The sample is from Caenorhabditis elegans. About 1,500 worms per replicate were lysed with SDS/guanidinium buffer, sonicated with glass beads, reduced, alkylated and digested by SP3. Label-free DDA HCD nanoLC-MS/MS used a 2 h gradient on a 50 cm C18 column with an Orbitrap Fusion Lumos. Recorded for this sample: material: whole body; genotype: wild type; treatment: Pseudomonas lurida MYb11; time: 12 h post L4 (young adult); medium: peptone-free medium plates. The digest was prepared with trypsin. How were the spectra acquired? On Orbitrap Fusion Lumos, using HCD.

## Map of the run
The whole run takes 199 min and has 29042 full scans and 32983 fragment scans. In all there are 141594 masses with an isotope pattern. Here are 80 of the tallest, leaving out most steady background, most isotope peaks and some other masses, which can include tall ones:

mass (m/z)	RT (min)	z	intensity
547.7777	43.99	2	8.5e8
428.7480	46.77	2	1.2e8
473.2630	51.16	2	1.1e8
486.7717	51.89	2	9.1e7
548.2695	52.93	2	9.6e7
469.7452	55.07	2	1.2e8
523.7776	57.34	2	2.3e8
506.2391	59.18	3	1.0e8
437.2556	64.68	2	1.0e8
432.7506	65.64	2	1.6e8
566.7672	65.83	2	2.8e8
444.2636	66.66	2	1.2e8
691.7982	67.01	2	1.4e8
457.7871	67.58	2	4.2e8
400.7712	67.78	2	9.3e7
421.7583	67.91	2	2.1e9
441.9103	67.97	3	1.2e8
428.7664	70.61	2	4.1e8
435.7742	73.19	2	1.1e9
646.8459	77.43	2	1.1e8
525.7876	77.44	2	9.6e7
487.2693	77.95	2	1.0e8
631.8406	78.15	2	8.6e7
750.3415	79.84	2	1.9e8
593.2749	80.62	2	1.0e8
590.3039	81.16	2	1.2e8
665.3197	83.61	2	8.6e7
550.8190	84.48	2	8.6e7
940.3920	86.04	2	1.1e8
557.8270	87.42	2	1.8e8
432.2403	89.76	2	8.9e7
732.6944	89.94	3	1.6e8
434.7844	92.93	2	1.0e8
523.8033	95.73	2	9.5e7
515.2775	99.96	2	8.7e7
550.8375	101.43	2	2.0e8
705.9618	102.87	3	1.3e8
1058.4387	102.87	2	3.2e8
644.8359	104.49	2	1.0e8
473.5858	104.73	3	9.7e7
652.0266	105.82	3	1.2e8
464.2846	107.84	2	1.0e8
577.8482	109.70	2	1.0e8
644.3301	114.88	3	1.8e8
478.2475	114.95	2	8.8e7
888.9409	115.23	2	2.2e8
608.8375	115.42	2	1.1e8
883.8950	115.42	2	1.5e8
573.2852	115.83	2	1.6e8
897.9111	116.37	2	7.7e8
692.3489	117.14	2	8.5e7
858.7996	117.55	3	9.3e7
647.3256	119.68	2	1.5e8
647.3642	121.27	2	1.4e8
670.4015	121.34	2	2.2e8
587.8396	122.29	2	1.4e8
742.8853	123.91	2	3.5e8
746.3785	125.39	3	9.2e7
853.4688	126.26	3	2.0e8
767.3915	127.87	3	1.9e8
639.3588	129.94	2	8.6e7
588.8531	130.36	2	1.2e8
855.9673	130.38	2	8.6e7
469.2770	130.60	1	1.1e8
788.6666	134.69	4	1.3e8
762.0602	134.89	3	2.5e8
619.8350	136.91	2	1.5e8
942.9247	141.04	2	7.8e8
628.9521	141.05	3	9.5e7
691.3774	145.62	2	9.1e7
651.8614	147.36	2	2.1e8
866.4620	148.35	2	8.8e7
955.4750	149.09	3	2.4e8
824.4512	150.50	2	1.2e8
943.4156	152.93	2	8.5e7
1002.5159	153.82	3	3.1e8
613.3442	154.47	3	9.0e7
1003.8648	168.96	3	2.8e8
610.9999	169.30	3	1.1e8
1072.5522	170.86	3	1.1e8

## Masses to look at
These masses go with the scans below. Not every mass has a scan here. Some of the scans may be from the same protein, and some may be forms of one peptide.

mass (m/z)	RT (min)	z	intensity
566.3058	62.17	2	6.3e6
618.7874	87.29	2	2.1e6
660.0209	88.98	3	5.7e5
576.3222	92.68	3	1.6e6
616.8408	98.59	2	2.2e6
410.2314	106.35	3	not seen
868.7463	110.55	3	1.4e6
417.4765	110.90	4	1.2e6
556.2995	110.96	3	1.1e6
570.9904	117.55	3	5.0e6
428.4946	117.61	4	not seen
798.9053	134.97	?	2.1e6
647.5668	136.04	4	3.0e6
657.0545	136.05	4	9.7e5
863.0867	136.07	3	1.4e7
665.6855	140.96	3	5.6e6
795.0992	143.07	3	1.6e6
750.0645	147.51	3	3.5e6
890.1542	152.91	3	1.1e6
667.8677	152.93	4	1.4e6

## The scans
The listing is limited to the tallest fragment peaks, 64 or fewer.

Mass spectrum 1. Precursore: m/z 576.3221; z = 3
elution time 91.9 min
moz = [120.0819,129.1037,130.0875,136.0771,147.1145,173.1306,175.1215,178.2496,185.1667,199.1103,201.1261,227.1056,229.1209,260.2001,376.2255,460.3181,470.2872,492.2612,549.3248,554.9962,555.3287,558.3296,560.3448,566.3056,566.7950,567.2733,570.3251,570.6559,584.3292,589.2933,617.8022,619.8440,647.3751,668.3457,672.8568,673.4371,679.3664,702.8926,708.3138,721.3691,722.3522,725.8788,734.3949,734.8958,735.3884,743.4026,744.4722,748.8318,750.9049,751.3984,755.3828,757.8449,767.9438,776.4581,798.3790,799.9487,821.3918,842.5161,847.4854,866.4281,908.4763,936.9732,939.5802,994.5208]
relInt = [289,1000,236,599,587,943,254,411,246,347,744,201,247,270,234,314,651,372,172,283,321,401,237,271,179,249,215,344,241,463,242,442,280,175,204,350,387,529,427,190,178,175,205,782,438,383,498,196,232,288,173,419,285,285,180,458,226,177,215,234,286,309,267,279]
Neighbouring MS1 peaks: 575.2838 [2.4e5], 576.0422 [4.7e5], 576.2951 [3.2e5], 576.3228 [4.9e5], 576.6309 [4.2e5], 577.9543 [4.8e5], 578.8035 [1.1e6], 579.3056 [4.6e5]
Best candidate: KIQSLM(+15.99)EHALAIAGTK - confident, 99%
Explained peaks:
* 147.1145 = y1 +K
* 376.2255 = y4 +AGT
* 560.3448 = y6 +AI
* 673.4371 = y7 +L
* 744.4722 = y8 +A
* 679.3664 = y13++
* 743.4026 = y14++ +Q
* 799.9487 = y15++ +I
* 492.2612 = b8++
* 584.3292 = b10++ +AL
* 619.8440 = b11++ +A
* 129.1037 = y1-H2O
* 130.0875 = y1-NH3
* 647.3751 = y13-CH4SO++
* 734.3949 = y14-H2O++
* 734.8958 = y14-NH3++
* 767.9438 = y15-CH4SO++
* 702.8926 = b13-H2O++
* 554.9962 = prec-CH4SO+++
* 570.3251 = prec-H2O+++
* 570.6559 = prec-NH3+++
* 555.3287 = prec-CH4SO+++ 13C

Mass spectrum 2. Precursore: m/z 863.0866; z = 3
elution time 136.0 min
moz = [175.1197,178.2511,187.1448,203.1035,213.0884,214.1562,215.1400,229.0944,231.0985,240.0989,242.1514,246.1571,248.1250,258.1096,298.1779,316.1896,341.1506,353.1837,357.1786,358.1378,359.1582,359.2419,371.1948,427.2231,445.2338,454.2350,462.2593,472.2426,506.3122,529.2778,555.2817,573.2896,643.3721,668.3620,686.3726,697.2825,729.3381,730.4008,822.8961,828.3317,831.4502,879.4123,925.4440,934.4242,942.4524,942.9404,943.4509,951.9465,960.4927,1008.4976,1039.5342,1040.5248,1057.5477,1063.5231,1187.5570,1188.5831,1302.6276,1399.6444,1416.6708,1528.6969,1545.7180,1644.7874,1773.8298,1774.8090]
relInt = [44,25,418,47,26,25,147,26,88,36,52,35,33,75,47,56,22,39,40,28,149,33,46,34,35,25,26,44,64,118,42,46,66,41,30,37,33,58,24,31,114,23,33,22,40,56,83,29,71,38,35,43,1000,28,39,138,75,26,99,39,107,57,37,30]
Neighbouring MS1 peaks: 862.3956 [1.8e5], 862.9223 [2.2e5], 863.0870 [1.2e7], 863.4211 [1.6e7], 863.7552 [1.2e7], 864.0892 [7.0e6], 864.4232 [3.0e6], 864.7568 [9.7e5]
Best candidate: TITEQIQEVENNMPETSHFLAR - confident, 99%
Explained peaks:
* 175.1197 = y1 +R
* 246.1571 = y2 +A
* 359.2419 = y3 +L
* 506.3122 = y4 +F
* 643.3721 = y5 +H
* 730.4008 = y6 +S
* 831.4502 = y7 +T
* 960.4927 = y8 +E
* 1057.5477 = y9 +P
* 529.2778 = y9++
* 1188.5831 = y10 +M
* 1302.6276 = y11 +N
* 1416.6708 = y12 +N
* 1545.7180 = y13 +E
* 1644.7874 = y14 +V
* 822.8961 = y14++
* 1773.8298 = y15 +E
* 215.1400 = b2 +TI
* 316.1896 = b3 +T
* 445.2338 = b4 +E
* 573.2896 = b5 +Q
* 686.3726 = b6 +I
* 1039.5342 = y9-H2O
* 1040.5248 = y9-NH3
* 1528.6969 = y13-NH3
* 942.9404 = y16-NH3++
* 298.1779 = b3-H2O
* 427.2231 = b4-H2O
* 555.2817 = b5-H2O
* 668.3620 = b6-H2O
* 187.1448 = a2
* 203.1035 = int. TE-CO
* 213.0884 = int. TE-H2O
* 214.1562 = int. QI-CO
* 229.0944 = int. NN
* 231.0985 = int. TE
* 240.0989 = int. EQ-H2O
* 242.1514 = int. QI
* 258.1096 = int. EQ
* 353.1837 = int. EQI-H2O
* 357.1786 = int. QEV
* 358.1378 = int. ENN
* 359.1582 = int. TEQ
* 371.1948 = int. EQI
* 472.2426 = int. ITEQ

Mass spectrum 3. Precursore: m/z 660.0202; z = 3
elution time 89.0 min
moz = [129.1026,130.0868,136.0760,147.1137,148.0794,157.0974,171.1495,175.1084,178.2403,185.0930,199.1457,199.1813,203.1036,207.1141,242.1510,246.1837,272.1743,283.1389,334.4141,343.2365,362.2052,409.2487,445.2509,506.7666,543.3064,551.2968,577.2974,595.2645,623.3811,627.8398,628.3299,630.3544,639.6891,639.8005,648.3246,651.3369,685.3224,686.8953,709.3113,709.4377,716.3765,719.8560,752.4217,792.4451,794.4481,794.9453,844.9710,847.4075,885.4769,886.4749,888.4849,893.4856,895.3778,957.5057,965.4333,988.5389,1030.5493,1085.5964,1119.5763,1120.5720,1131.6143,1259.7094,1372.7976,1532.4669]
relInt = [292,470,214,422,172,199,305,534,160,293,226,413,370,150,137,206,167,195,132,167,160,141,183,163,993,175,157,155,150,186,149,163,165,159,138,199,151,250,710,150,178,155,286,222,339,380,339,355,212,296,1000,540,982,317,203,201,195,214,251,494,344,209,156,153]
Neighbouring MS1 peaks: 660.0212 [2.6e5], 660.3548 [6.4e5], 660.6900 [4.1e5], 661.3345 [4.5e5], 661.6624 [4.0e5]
Best candidate: TTSTSQLKEIHETLYVK - confident, 99%
Explained peaks:
* 147.1137 = y1 +K
* 246.1837 = y2 +V
* 409.2487 = y3 +Y
* 623.3811 = y5 +TL
* 752.4217 = y6 +E
* 445.2509 = y7++ +H
* 1131.6143 = y9 +EI
* 1259.7094 = y10 +K
* 630.3544 = y10++
* 1372.7976 = y11 +L
* 686.8953 = y11++
* 794.4481 = y13++ +SQ
* 844.9710 = y14++ +T
* 888.4849 = y15++ +S
* 203.1036 = b2 +TT
* 129.1026 = y1-H2O
* 130.0868 = y1-NH3
* 185.0930 = b2-H2O
* 175.1084 = a2
* 136.0760 = imm. Y
* 794.9453 = y13++ 13C

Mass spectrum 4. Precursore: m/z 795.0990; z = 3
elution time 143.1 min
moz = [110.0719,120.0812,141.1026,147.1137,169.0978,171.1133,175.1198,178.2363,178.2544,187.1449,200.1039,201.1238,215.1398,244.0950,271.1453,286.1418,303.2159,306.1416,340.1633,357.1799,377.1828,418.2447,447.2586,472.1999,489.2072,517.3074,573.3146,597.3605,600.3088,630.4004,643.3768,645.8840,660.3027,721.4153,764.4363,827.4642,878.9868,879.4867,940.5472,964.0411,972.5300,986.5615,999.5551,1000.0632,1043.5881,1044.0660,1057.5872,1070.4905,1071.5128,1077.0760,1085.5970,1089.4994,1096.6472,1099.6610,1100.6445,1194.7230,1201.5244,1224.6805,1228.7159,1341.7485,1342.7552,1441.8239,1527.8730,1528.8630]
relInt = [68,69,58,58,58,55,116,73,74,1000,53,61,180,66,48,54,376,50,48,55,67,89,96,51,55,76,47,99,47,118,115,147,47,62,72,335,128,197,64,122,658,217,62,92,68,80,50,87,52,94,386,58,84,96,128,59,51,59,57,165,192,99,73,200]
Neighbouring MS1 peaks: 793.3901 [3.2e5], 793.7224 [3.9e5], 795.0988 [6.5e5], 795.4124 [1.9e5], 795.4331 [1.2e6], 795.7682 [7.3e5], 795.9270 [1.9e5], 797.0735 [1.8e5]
Best candidate: TIGNAGLDISVN(+0.98)QLNEIIVDKR - possible, 50%; alternatively TIGNAGLDISVNQ(+0.98)LNEIIVDKR - unlikely, 15%; alternatively TIGNAGLDISVNQLN(+0.98)EIIVDKR - unlikely, 15%
Localization is not certain.
Explained peaks (best match):
* 175.1198 = y1 +R
* 303.2159 = y2 +K
* 418.2447 = y3 +D
* 517.3074 = y4 +V
* 630.4004 = y5 +I
* 986.5615 = y8 +NEI
* 1099.6610 = y9 +L
* 1342.7552 = y11 +N(+0.98)Q
* 1441.8239 = y12 +V
* 721.4153 = y12++
* 1528.8630 = y13 +S
* 878.9868 = y15++ +DI
* 964.0411 = y17++ +GL
* 999.5551 = y18++ +A
* 215.1398 = b2 +TI
* 187.1449 = a2
* 171.1133 = int. IG
* 201.1238 = int. IS
* 244.0950 = int. N(+0.98)Q
* 286.1418 = int. GLD
* 357.1799 = int. N(+0.98)QL
* 879.4867 = y15++ 13C
* 1000.0632 = y18++ 13C

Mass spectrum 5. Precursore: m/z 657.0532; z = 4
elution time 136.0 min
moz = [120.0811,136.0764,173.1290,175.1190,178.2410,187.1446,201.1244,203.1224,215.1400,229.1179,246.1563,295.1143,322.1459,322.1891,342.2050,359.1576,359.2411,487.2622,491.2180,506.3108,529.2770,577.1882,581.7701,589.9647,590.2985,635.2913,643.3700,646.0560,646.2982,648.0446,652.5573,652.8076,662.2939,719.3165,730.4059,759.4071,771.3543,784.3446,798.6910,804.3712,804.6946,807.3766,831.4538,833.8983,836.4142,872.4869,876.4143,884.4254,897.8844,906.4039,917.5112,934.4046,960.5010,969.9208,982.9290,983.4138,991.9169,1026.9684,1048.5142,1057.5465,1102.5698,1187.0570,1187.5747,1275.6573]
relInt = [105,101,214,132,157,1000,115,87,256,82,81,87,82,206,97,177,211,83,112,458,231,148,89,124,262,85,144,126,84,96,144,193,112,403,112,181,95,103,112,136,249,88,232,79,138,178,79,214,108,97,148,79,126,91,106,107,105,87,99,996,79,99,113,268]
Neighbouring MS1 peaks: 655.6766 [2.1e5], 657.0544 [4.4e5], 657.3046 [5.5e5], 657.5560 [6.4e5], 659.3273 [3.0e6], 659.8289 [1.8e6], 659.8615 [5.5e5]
Relative to scan 2, this peptide measures about 37.95 Da heavier. Recurring here: scan 2's y3, y4, y5, y6, y7, y8, y9 and y9++.
Best candidate: TITEQIQEVENNMPETSHFLAR + a calcium ion in place of two protons (+37.947 Da) (site open) - probable, 90%
Explained peaks:
* 175.1190 = y1 +R
* 246.1563 = y2 +A
* 359.2411 = y3 +L
* 506.3108 = y4 +F
* 643.3700 = y5 +H
* 322.1891 = y5++
* 730.4059 = y6 +S
* 831.4538 = y7 +T
* 960.5010 = y8 +E
* 1057.5465 = y9 +P
* 529.2770 = y9++
* 906.4039 = y15++
* 1026.9684 = y17++ +IQ
* 804.3712 = y20+++ +TEQ
* 215.1400 = b2 +TI
* 897.8844 = y15-NH3++
* 187.1446 = a2
* 652.5573 = prec-H2O++++
* 652.8076 = prec-NH3++++
* 201.1244 = int. VE-CO
* 229.1179 = int. VE
* 359.1576 = int. TEQ
* 120.0811 = imm. F

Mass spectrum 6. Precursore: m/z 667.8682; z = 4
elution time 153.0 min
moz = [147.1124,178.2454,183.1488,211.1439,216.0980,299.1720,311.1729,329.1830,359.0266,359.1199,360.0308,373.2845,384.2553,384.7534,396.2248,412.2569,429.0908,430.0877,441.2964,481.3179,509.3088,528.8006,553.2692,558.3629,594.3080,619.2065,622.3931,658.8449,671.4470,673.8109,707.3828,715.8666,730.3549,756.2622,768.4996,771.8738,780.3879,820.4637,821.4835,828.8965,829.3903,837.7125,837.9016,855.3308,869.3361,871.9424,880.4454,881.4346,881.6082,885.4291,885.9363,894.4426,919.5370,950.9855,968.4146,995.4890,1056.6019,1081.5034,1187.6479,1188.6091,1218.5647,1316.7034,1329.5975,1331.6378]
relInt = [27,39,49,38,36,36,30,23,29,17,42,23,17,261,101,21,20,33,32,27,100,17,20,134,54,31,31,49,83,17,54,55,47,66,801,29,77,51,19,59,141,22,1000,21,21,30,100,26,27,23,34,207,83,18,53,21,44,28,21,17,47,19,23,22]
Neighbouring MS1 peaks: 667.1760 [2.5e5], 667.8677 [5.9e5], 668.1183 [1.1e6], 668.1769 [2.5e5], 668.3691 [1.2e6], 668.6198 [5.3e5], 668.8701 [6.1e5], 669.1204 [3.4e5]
Best candidate: NTIQHILVHMENEDILPLGQILK - confident, 99%
Explained peaks:
* 147.1124 = y1 +K
* 373.2845 = y3 +IL
* 558.3629 = y5 +GQ
* 671.4470 = y6 +L
* 768.4996 = y7 +P
* 384.7534 = y7++
* 441.2964 = y8++ +L
* 216.0980 = b2 +NT
* 329.1830 = b3 +I
* 707.3828 = b6 +QHI
* 820.4637 = b7 +L
* 919.5370 = b8 +V
* 1056.6019 = b9 +H
* 528.8006 = b9++
* 1187.6479 = b10 +M
* 658.8449 = b11++ +E
* 715.8666 = b12++ +N
* 780.3879 = b13++ +E
* 837.9016 = b14++ +D
* 894.4426 = b15++ +I
* 950.9855 = b16++ +L
* 311.1729 = b3-H2O
* 771.8738 = b13-NH3++
* 828.8965 = b14-H2O++
* 829.3903 = b14-NH3++
* 885.9363 = b15-NH3++
* 183.1488 = int. LP-CO
* 211.1439 = int. LP
* 299.1720 = int. LGQ
* 359.1199 = int. NED
* 396.2248 = int. PLGQ
* 412.2569 = int. LGQI
* 509.3088 = int. PLGQI
* 622.3931 = int. PLGQIL

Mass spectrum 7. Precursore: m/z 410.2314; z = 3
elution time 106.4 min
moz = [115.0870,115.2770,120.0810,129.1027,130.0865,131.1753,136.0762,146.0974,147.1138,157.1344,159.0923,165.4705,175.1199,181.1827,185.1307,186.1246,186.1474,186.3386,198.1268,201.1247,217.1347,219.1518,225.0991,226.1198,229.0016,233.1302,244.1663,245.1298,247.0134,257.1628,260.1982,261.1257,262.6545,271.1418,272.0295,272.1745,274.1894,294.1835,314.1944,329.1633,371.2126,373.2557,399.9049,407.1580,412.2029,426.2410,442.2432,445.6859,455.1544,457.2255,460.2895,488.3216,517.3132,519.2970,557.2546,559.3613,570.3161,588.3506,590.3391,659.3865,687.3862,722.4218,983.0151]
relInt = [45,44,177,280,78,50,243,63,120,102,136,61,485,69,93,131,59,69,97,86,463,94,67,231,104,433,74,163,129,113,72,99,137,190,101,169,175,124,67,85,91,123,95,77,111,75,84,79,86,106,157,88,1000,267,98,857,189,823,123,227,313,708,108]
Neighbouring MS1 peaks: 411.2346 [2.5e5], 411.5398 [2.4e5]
Best candidate: QAAWLAAGSVVR - confident, 99%
Explained peaks:
* 175.1199 = y1 +R
* 274.1894 = y2 +V
* 373.2557 = y3 +V
* 460.2895 = y4 +S
* 517.3132 = y5 +G
* 588.3506 = y6 +A
* 659.3865 = y7 +A
* 271.1418 = b3 +QAA
* 457.2255 = b4 +W
* 257.1628 = y2-NH3
* 329.1633 = int. AAW
* 371.2126 = int. AWL
* 159.0923 = imm. W

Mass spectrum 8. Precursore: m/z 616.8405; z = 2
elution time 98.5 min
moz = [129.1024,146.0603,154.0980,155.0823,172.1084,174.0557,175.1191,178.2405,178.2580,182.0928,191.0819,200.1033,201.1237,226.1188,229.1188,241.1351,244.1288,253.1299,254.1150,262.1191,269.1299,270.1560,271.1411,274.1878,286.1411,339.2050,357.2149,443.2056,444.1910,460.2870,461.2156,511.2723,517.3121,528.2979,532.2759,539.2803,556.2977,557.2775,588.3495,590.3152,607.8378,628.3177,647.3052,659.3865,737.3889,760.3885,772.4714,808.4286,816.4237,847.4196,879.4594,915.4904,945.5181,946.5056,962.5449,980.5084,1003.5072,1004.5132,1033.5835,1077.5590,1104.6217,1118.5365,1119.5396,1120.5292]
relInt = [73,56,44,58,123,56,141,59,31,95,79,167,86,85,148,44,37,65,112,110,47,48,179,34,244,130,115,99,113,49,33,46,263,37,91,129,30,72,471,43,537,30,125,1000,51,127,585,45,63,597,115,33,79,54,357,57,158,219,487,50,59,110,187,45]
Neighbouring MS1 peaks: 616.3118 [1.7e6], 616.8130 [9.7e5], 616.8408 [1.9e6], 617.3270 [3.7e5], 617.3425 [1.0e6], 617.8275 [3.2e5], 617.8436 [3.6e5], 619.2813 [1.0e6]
Against scan 7, the neutral mass is about 3.99 Da heavier. Recurring here: that scan's b3, y1, y2, y4, y5, y6 and y7. Moved by the same mass: that scan's b4 to 461.2156.
Best candidate: QAAW(+3.99)LAAGSVVR - probable, 90%
Explained peaks:
* 175.1191 = y1 +R
* 274.1878 = y2 +V
* 460.2870 = y4 +SV
* 517.3121 = y5 +G
* 588.3495 = y6 +A
* 659.3865 = y7 +A
* 772.4714 = y8 +L
* 962.5449 = y9 +W(+3.99)
* 1033.5835 = y10 +A
* 1104.6217 = y11 +A
* 200.1033 = b2 +QA
* 271.1411 = b3 +A
* 461.2156 = b4 +W(+3.99)
* 945.5181 = y9-NH3
* 182.0928 = b2-H2O
* 253.1299 = b3-H2O
* 254.1150 = b3-NH3
* 443.2056 = b4-H2O
* 444.1910 = b4-NH3
* 557.2775 = b5-NH3
* 628.3177 = b6-NH3
* 172.1084 = a2
* 607.8378 = prec-H2O++
* 226.1188 = int. GSV-H2O
* 244.1288 = int. GSV
* 262.1191 = int. AW(+3.99)

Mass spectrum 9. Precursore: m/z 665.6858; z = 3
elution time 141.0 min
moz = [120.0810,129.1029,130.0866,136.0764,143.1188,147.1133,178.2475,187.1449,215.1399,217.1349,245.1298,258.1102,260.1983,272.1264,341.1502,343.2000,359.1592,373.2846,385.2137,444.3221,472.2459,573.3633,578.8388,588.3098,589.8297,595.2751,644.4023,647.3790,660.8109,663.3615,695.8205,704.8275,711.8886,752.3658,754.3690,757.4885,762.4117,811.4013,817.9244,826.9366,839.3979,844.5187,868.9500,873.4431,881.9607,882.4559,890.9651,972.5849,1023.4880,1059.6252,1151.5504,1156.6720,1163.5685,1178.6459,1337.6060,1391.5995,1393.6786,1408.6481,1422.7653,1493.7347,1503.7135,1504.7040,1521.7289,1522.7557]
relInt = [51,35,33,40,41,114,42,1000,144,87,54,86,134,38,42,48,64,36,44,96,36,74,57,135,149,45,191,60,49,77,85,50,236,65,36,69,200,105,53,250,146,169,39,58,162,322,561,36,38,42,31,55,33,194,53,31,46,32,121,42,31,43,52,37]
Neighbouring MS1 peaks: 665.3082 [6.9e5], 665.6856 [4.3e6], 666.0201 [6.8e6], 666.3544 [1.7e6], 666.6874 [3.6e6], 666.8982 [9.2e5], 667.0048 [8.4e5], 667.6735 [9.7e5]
Best candidate: unassigned

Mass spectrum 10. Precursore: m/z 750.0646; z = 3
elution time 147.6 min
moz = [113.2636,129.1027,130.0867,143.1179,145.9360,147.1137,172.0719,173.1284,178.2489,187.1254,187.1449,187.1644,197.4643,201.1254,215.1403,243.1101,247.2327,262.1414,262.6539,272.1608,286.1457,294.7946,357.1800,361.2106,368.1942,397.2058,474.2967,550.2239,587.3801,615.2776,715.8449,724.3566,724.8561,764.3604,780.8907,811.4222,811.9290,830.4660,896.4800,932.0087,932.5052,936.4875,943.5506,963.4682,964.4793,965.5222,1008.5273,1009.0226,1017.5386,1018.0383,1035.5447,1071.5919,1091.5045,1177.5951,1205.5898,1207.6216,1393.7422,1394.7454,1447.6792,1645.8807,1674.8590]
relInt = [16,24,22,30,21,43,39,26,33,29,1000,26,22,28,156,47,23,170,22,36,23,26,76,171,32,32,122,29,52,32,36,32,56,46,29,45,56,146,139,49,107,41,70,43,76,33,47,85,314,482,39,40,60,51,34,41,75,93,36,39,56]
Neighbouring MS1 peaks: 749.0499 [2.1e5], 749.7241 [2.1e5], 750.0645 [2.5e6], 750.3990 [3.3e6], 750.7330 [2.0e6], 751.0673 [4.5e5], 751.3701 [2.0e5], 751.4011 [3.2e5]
Best candidate: TIGNAGLDISVNQLNEIIVDK and a sodium ion in place of a proton (+21.982 Da), position not fixed by the fragments - probable, 90%
Explained peaks:
* 147.1137 = y1 +K
* 262.1414 = y2 +D
* 361.2106 = y3 +V
* 474.2967 = y4 +I
* 587.3801 = y5 +I
* 830.4660 = y7 +NE
* 943.5506 = y8 +L
* 811.4222 = y14++
* 896.4800 = y16++ +GL
* 932.0087 = y17++ +A
* 1017.5386 = y19++ +GN
* 215.1403 = b2 +TI
* 272.1608 = b3 +G
* 764.3604 = b8
* 964.4793 = b10 +IS
* 1177.5951 = b12 +VN
* 129.1027 = y1-H2O
* 130.0867 = y1-NH3
* 1008.5273 = y19-H2O++
* 1009.0226 = y19-NH3++
* 368.1942 = b4-H2O
* 187.1449 = a2
* 936.4875 = a10
* 172.0719 = int. GN
* 173.1284 = int. IS-CO
* 201.1254 = int. IS
* 243.1101 = int. NQ
* 357.1800 = int. LNE
* 811.9290 = y14++ 13C
* 932.5052 = y17++ 13C
* 1018.0383 = y19++ 13C

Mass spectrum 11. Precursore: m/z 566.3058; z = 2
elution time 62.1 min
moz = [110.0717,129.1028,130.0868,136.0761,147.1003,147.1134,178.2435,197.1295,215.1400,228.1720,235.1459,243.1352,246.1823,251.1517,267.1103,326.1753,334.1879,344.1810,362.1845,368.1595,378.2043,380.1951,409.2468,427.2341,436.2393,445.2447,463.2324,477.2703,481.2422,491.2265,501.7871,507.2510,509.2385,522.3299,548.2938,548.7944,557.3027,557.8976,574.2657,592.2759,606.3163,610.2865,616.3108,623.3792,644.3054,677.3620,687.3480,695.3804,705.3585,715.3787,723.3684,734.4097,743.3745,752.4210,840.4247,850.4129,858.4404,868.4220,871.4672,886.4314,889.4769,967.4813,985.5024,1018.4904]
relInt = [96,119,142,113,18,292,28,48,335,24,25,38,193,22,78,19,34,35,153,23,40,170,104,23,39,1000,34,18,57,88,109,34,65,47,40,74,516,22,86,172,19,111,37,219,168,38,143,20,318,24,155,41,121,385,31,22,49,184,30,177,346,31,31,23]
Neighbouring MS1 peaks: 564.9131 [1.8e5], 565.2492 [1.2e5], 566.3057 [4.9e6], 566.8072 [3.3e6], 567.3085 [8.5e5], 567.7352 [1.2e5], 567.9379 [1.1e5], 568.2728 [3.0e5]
Compared with scan 3, the neutral mass is about 846.44 Da lighter. The peaks in common include that scan's y1, y2, y3, y5, y6 and y7++.
Best candidate: EIHETLYVK - confident, 99%
Explained peaks:
* 147.1134 = y1 +K
* 246.1823 = y2 +V
* 409.2468 = y3 +Y
* 522.3299 = y4 +L
* 623.3792 = y5 +T
* 752.4210 = y6 +E
* 889.4769 = y7 +H
* 445.2447 = y7++
* 501.7871 = y8++ +I
* 243.1352 = b2 +EI
* 380.1951 = b3 +H
* 509.2385 = b4 +E
* 610.2865 = b5 +T
* 723.3684 = b6 +L
* 886.4314 = b7 +Y
* 985.5024 = b8 +V
* 129.1028 = y1-H2O
* 130.0868 = y1-NH3
* 228.1720 = y2-H2O
* 734.4097 = y6-H2O
* 871.4672 = y7-H2O
* 436.2393 = y7-H2O++
* 491.2265 = b4-H2O
* 592.2759 = b5-H2O
* 705.3585 = b6-H2O
* 868.4220 = b7-H2O
* 215.1400 = a2
* 481.2422 = a4
* 695.3804 = a6
* 858.4404 = a7
* 557.3027 = prec-H2O++
* 251.1517 = int. IH
* 267.1103 = int. HE
* 326.1753 = int. ETL-H2O
* 344.1810 = int. ETL
* 368.1595 = int. HET
* 378.2043 = int. TLY
* 477.2703 = int. TLYV
* 507.2510 = int. ETLY
* 110.0717 = imm. H
* 136.0761 = imm. Y

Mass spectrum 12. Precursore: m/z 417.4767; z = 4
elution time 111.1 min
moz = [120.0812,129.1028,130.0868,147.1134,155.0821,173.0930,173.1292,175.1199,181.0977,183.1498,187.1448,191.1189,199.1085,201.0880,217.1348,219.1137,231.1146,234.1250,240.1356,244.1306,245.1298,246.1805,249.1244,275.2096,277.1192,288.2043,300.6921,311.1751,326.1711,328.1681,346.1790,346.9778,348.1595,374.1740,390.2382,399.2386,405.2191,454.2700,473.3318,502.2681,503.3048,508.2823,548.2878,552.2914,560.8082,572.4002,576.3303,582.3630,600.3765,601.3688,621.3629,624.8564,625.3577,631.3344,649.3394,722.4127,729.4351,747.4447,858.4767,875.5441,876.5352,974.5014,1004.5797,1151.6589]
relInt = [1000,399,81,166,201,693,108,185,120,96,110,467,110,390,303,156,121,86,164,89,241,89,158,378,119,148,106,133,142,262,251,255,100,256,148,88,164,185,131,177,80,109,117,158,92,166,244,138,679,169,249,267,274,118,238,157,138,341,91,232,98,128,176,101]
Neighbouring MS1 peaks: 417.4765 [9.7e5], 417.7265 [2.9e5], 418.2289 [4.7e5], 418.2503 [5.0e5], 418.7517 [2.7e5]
Best candidate: AEFAPFEKFPLDKK - confident, 99%
Explained peaks:
* 147.1134 = y1 +K
* 275.2096 = y2 +K
* 390.2382 = y3 +D
* 600.3765 = y5 +PL
* 300.6921 = y5++
* 747.4447 = y6 +F
* 875.5441 = y7 +K
* 1004.5797 = y8 +E
* 1151.6589 = y9 +F
* 576.3303 = y9++
* 624.8564 = y10++ +P
* 201.0880 = b2 +AE
* 348.1595 = b3 +F
* 129.1028 = y1-H2O
* 130.0868 = y1-NH3
* 582.3630 = y5-H2O
* 729.4351 = y6-H2O
* 173.0930 = a2
* 191.1189 = int. FA-CO
* 217.1348 = int. PF-CO
* 219.1137 = int. FA
* 244.1306 = int. DK
* 245.1298 = int. PF
* 249.1244 = int. EF-CO
* 277.1192 = int. EF
* 326.1711 = int. PLD
* 374.1740 = int. PFE
* 405.2191 = int. FEK
* 454.2700 = int. PLDK
* 502.2681 = int. PFEK
* 649.3394 = int. PFEKF
* 120.0812 = imm. F
* 625.3577 = y10++ 13C

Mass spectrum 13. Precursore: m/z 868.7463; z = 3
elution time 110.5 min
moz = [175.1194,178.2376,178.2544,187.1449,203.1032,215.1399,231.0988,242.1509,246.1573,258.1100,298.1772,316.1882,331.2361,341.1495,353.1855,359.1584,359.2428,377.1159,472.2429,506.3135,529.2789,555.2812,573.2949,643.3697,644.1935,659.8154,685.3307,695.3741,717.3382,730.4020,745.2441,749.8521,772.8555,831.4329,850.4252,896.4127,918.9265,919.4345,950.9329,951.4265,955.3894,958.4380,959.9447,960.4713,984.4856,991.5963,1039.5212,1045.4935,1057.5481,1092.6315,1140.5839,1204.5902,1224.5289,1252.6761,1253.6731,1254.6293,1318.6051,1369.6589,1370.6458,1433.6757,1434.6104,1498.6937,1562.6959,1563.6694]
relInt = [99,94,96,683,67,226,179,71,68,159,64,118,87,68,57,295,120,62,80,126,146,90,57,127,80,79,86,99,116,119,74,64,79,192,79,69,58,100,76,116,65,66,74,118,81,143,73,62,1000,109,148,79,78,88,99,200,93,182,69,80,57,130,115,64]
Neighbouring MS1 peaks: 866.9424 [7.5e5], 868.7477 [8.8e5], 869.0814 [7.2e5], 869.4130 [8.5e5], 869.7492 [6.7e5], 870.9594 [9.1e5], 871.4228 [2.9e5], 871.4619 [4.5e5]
Compared with scan 2, this peptide measures about 16.98 Da heavier. The peaks in common include that scan's y1, y2, y3, y4, y5, y6, y9 and y9++. Moved by the same mass: that scan's y12 to 1433.6757, y13 to 1562.6959.
Best candidate: TITEQIQEVEN(+0.98)NM(+15.99)PETSHFLAR - probable, 95%
Explained peaks:
* 175.1194 = y1 +R
* 246.1573 = y2 +A
* 359.2428 = y3 +L
* 506.3135 = y4 +F
* 643.3697 = y5 +H
* 730.4020 = y6 +S
* 1057.5481 = y9 +PET
* 529.2789 = y9++
* 1204.5902 = y10 +M(+15.99)
* 1318.6051 = y11 +N
* 659.8154 = y11++
* 1433.6757 = y12 +N(+0.98)
* 717.3382 = y12++
* 1562.6959 = y13 +E
* 959.9447 = y16++ +QEV
* 215.1399 = b2 +TI
* 316.1882 = b3 +T
* 573.2949 = b5 +EQ
* 472.2429 = y8-NH3++
* 1039.5212 = y9-H2O
* 1140.5839 = y10-CH4SO
* 1254.6293 = y11-CH4SO
* 1369.6589 = y12-CH4SO
* 685.3307 = y12-CH4SO++
* 1498.6937 = y13-CH4SO
* 772.8555 = y13-H2O++
* 950.9329 = y16-H2O++
* 951.4265 = y16-NH3++
* 298.1772 = b3-H2O
* 555.2812 = b5-H2O
* 187.1449 = a2
* 203.1032 = int. TE-CO
* 231.0988 = int. TE
* 242.1509 = int. QI
* 258.1100 = int. EQ
* 341.1495 = int. TEQ-H2O
* 359.1584 = int. TEQ
* 377.1159 = int. N(+0.98)NM(+15.99)

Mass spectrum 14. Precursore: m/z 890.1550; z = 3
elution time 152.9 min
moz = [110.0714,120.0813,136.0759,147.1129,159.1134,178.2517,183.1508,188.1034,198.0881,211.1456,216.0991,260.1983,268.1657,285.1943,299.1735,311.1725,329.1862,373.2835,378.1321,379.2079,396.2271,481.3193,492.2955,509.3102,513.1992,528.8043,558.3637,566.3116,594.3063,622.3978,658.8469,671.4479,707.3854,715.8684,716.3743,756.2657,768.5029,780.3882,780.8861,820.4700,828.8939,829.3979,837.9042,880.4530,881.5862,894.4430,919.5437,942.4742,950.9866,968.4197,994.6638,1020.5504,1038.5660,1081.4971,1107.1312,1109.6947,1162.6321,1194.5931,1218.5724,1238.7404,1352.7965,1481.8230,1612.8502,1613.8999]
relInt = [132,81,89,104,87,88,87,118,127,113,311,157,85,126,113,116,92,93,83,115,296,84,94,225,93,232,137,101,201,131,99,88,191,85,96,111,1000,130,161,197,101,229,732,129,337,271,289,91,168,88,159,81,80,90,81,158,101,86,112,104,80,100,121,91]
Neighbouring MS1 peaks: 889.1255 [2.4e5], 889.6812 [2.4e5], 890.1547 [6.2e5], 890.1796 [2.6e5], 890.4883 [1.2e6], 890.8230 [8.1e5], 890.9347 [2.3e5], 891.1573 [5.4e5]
The same neutral mass as scan 6, at another charge and at about the same time. Recurring here: that scan's b14++, b15++, b16++, y1, y3, y5, y6 and y7.
Best candidate: NTIQHILVHMENEDILPLGQILK - confident, 99%
Explained peaks:
* 147.1129 = y1 +K
* 260.1983 = y2 +L
* 373.2835 = y3 +I
* 558.3637 = y5 +GQ
* 671.4479 = y6 +L
* 768.5029 = y7 +P
* 881.5862 = y8 +L
* 994.6638 = y9 +I
* 1109.6947 = y10 +D
* 1238.7404 = y11 +E
* 1352.7965 = y12 +N
* 1481.8230 = y13 +E
* 216.0991 = b2 +NT
* 329.1862 = b3 +I
* 594.3063 = b5 +QH
* 707.3854 = b6 +I
* 820.4700 = b7 +L
* 919.5437 = b8 +V
* 528.8043 = b9++ +H
* 658.8469 = b11++ +ME
* 715.8684 = b12++ +N
* 780.3882 = b13++ +E
* 837.9042 = b14++ +D
* 894.4430 = b15++ +I
* 950.9866 = b16++ +L
* 198.0881 = b2-H2O
* 311.1725 = b3-H2O
* 828.8939 = b14-H2O++
* 829.3979 = b14-NH3++
* 942.4742 = b16-NH3++
* 188.1034 = a2
* 566.3116 = a5
* 183.1508 = int. LP-CO
* 211.1456 = int. LP
* 268.1657 = int. PLG
* 299.1735 = int. LGQ
* 379.2079 = int. IQH
* 396.2271 = int. PLGQ
* 492.2955 = int. IQHI
* 509.3102 = int. PLGQI
* 622.3978 = int. PLGQIL
* 110.0714 = imm. H
* 716.3743 = b12++ 13C
* 780.8861 = b13++ 13C

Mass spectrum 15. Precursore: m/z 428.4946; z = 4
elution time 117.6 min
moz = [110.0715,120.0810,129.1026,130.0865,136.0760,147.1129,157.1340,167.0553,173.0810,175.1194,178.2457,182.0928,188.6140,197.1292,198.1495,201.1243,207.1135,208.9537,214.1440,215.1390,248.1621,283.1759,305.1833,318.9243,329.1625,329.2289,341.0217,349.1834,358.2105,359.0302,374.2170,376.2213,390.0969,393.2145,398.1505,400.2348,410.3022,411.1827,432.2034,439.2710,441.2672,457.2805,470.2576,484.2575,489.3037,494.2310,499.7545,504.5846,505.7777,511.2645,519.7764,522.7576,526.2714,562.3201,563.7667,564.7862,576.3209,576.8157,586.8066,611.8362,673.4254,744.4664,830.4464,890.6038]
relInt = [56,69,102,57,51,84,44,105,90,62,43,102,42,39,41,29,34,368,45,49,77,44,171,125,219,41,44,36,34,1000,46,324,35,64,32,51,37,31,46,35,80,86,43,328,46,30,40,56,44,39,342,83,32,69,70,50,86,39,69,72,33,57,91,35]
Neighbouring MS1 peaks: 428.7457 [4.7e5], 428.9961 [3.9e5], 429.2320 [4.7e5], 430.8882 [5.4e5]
Compared with scan 1, this peptide measures about 16.00 Da lighter. Recurring here: that scan's y1, y4, y7 and y8. Shifted by that mass, divided by the ion's charge: that scan's b8++ to 484.2575, b10++ to 576.3209, b11++ to 611.8362.
Best candidate: KIQSLMEHALAIAGTK - confident, 99%
Explained peaks:
* 147.1129 = y1 +K
* 248.1621 = y2 +T
* 305.1833 = y3 +G
* 376.2213 = y4 +A
* 188.6140 = y4++
* 489.3037 = y5 +I
* 673.4254 = y7 +LA
* 744.4664 = y8 +A
* 441.2672 = y9++ +H
* 457.2805 = b4
* 830.4464 = b7 +LME
* 484.2575 = b8++ +H
* 519.7764 = b9++ +A
* 576.3209 = b10++ +L
* 611.8362 = b11++ +A
* 129.1026 = y1-H2O
* 130.0865 = y1-NH3
* 358.2105 = y4-H2O
* 439.2710 = b4-H2O
* 511.2645 = b9-NH3++
* 398.1505 = int. MEH
* 110.0715 = imm. H

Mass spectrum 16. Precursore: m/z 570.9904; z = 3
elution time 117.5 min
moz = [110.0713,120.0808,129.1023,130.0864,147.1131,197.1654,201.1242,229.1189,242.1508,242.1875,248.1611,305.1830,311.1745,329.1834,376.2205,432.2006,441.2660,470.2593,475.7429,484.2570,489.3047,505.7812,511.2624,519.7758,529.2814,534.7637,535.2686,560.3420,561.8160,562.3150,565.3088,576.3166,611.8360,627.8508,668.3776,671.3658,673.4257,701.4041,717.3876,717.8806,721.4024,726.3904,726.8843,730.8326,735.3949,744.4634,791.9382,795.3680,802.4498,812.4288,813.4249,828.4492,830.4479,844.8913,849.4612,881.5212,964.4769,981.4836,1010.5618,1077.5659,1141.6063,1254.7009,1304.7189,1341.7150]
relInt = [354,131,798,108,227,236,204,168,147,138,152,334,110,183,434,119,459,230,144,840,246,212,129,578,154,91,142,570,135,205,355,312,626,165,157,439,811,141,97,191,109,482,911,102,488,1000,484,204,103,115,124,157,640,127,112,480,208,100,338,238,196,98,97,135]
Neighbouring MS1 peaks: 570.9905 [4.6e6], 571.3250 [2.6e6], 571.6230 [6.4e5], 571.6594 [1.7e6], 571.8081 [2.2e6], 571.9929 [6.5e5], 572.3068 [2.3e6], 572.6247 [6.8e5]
The same neutral mass as scan 15, at another charge and at about the same time. Shared peaks include that scan's y1, y2, y3, y4, y5, y7, y8 and y9++.
Best candidate: KIQSLMEHALAIAGTK - confident, 99%
Explained peaks:
* 147.1131 = y1 +K
* 248.1611 = y2 +T
* 305.1830 = y3 +G
* 376.2205 = y4 +A
* 489.3047 = y5 +I
* 560.3420 = y6 +A
* 673.4257 = y7 +L
* 744.4634 = y8 +A
* 881.5212 = y9 +H
* 441.2660 = y9++
* 1010.5618 = y10 +E
* 505.7812 = y10++
* 1141.6063 = y11 +M
* 1254.7009 = y12 +L
* 627.8508 = y12++
* 1341.7150 = y13 +S
* 671.3658 = y13++
* 735.3949 = y14++ +Q
* 791.9382 = y15++ +I
* 242.1875 = b2 +KI
* 701.4041 = b6
* 830.4479 = b7 +E
* 484.2570 = b8++ +H
* 519.7758 = b9++ +A
* 576.3166 = b10++ +L
* 611.8360 = b11++ +A
* 668.3776 = b12++ +I
* 129.1023 = y1-H2O
* 130.0864 = y1-NH3
* 726.3904 = y14-H2O++
* 726.8843 = y14-NH3++
* 812.4288 = b7-H2O
* 813.4249 = b7-NH3
* 475.7429 = b8-NH3++
* 511.2624 = b9-NH3++
* 802.4498 = a7
* 201.1242 = int. SL
* 242.1508 = int. IQ
* 311.1745 = int. IQS-H2O
* 329.1834 = int. IQS
* 110.0713 = imm. H

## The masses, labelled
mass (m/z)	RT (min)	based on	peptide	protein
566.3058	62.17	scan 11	EIHETLYVK	vit-2 (or a close relative)
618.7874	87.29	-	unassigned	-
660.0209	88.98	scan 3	TTSTSQLKEIHETLYVK	vit-2 (or a close relative)
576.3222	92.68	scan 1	KIQSLM(+15.99)EHALAIAGTK	vit-2 (or a close relative)
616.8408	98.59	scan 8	QAAW(+3.99)LAAGSVVR	vit-2
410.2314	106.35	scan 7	QAAWLAAGSVVR	vit-2
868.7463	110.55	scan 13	TITEQIQEVEN(+0.98)NM(+15.99)PETSHFLAR	vit-2
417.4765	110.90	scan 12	AEFAPFEKFPLDKK	vit-2 (or a close relative)
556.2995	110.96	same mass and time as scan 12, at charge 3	AEFAPFEKFPLDKK	vit-2 (or a close relative)
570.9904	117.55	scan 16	KIQSLMEHALAIAGTK	vit-2 (or a close relative)
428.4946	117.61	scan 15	KIQSLMEHALAIAGTK	vit-2 (or a close relative)
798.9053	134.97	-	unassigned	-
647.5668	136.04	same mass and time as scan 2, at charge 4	TITEQIQEVENNMPETSHFLAR	vit-2
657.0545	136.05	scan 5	TITEQIQEVENNMPETSHFLAR + a calcium ion in place of two protons (+37.947 Da) (site open)	vit-2
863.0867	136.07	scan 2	TITEQIQEVENNMPETSHFLAR	vit-2
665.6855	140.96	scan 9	unassigned	-
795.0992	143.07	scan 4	TIGNAGLDISVN(+0.98)QLNEIIVDKR (site uncertain)	vit-2
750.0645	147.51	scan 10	TIGNAGLDISVNQLNEIIVDK with a sodium ion in place of a proton (+21.982 Da); the site is not settled	vit-2
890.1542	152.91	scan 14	NTIQHILVHMENEDILPLGQILK	vit-2
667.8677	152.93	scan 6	NTIQHILVHMENEDILPLGQILK	vit-2

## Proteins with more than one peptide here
- Scans 1, 2, 3, 4, 5, 6, 7, 8, 10, 11, 12, 13, 14, 15 and 16: 9 peptides of Vitellogenin-2 (vit-2, P05690). These scans cover residues 319-332, 338-359, 366-382, 386-424, 457-468 and 514-535 of its 1613 residues. 4 of the peptides could also come from a close relative.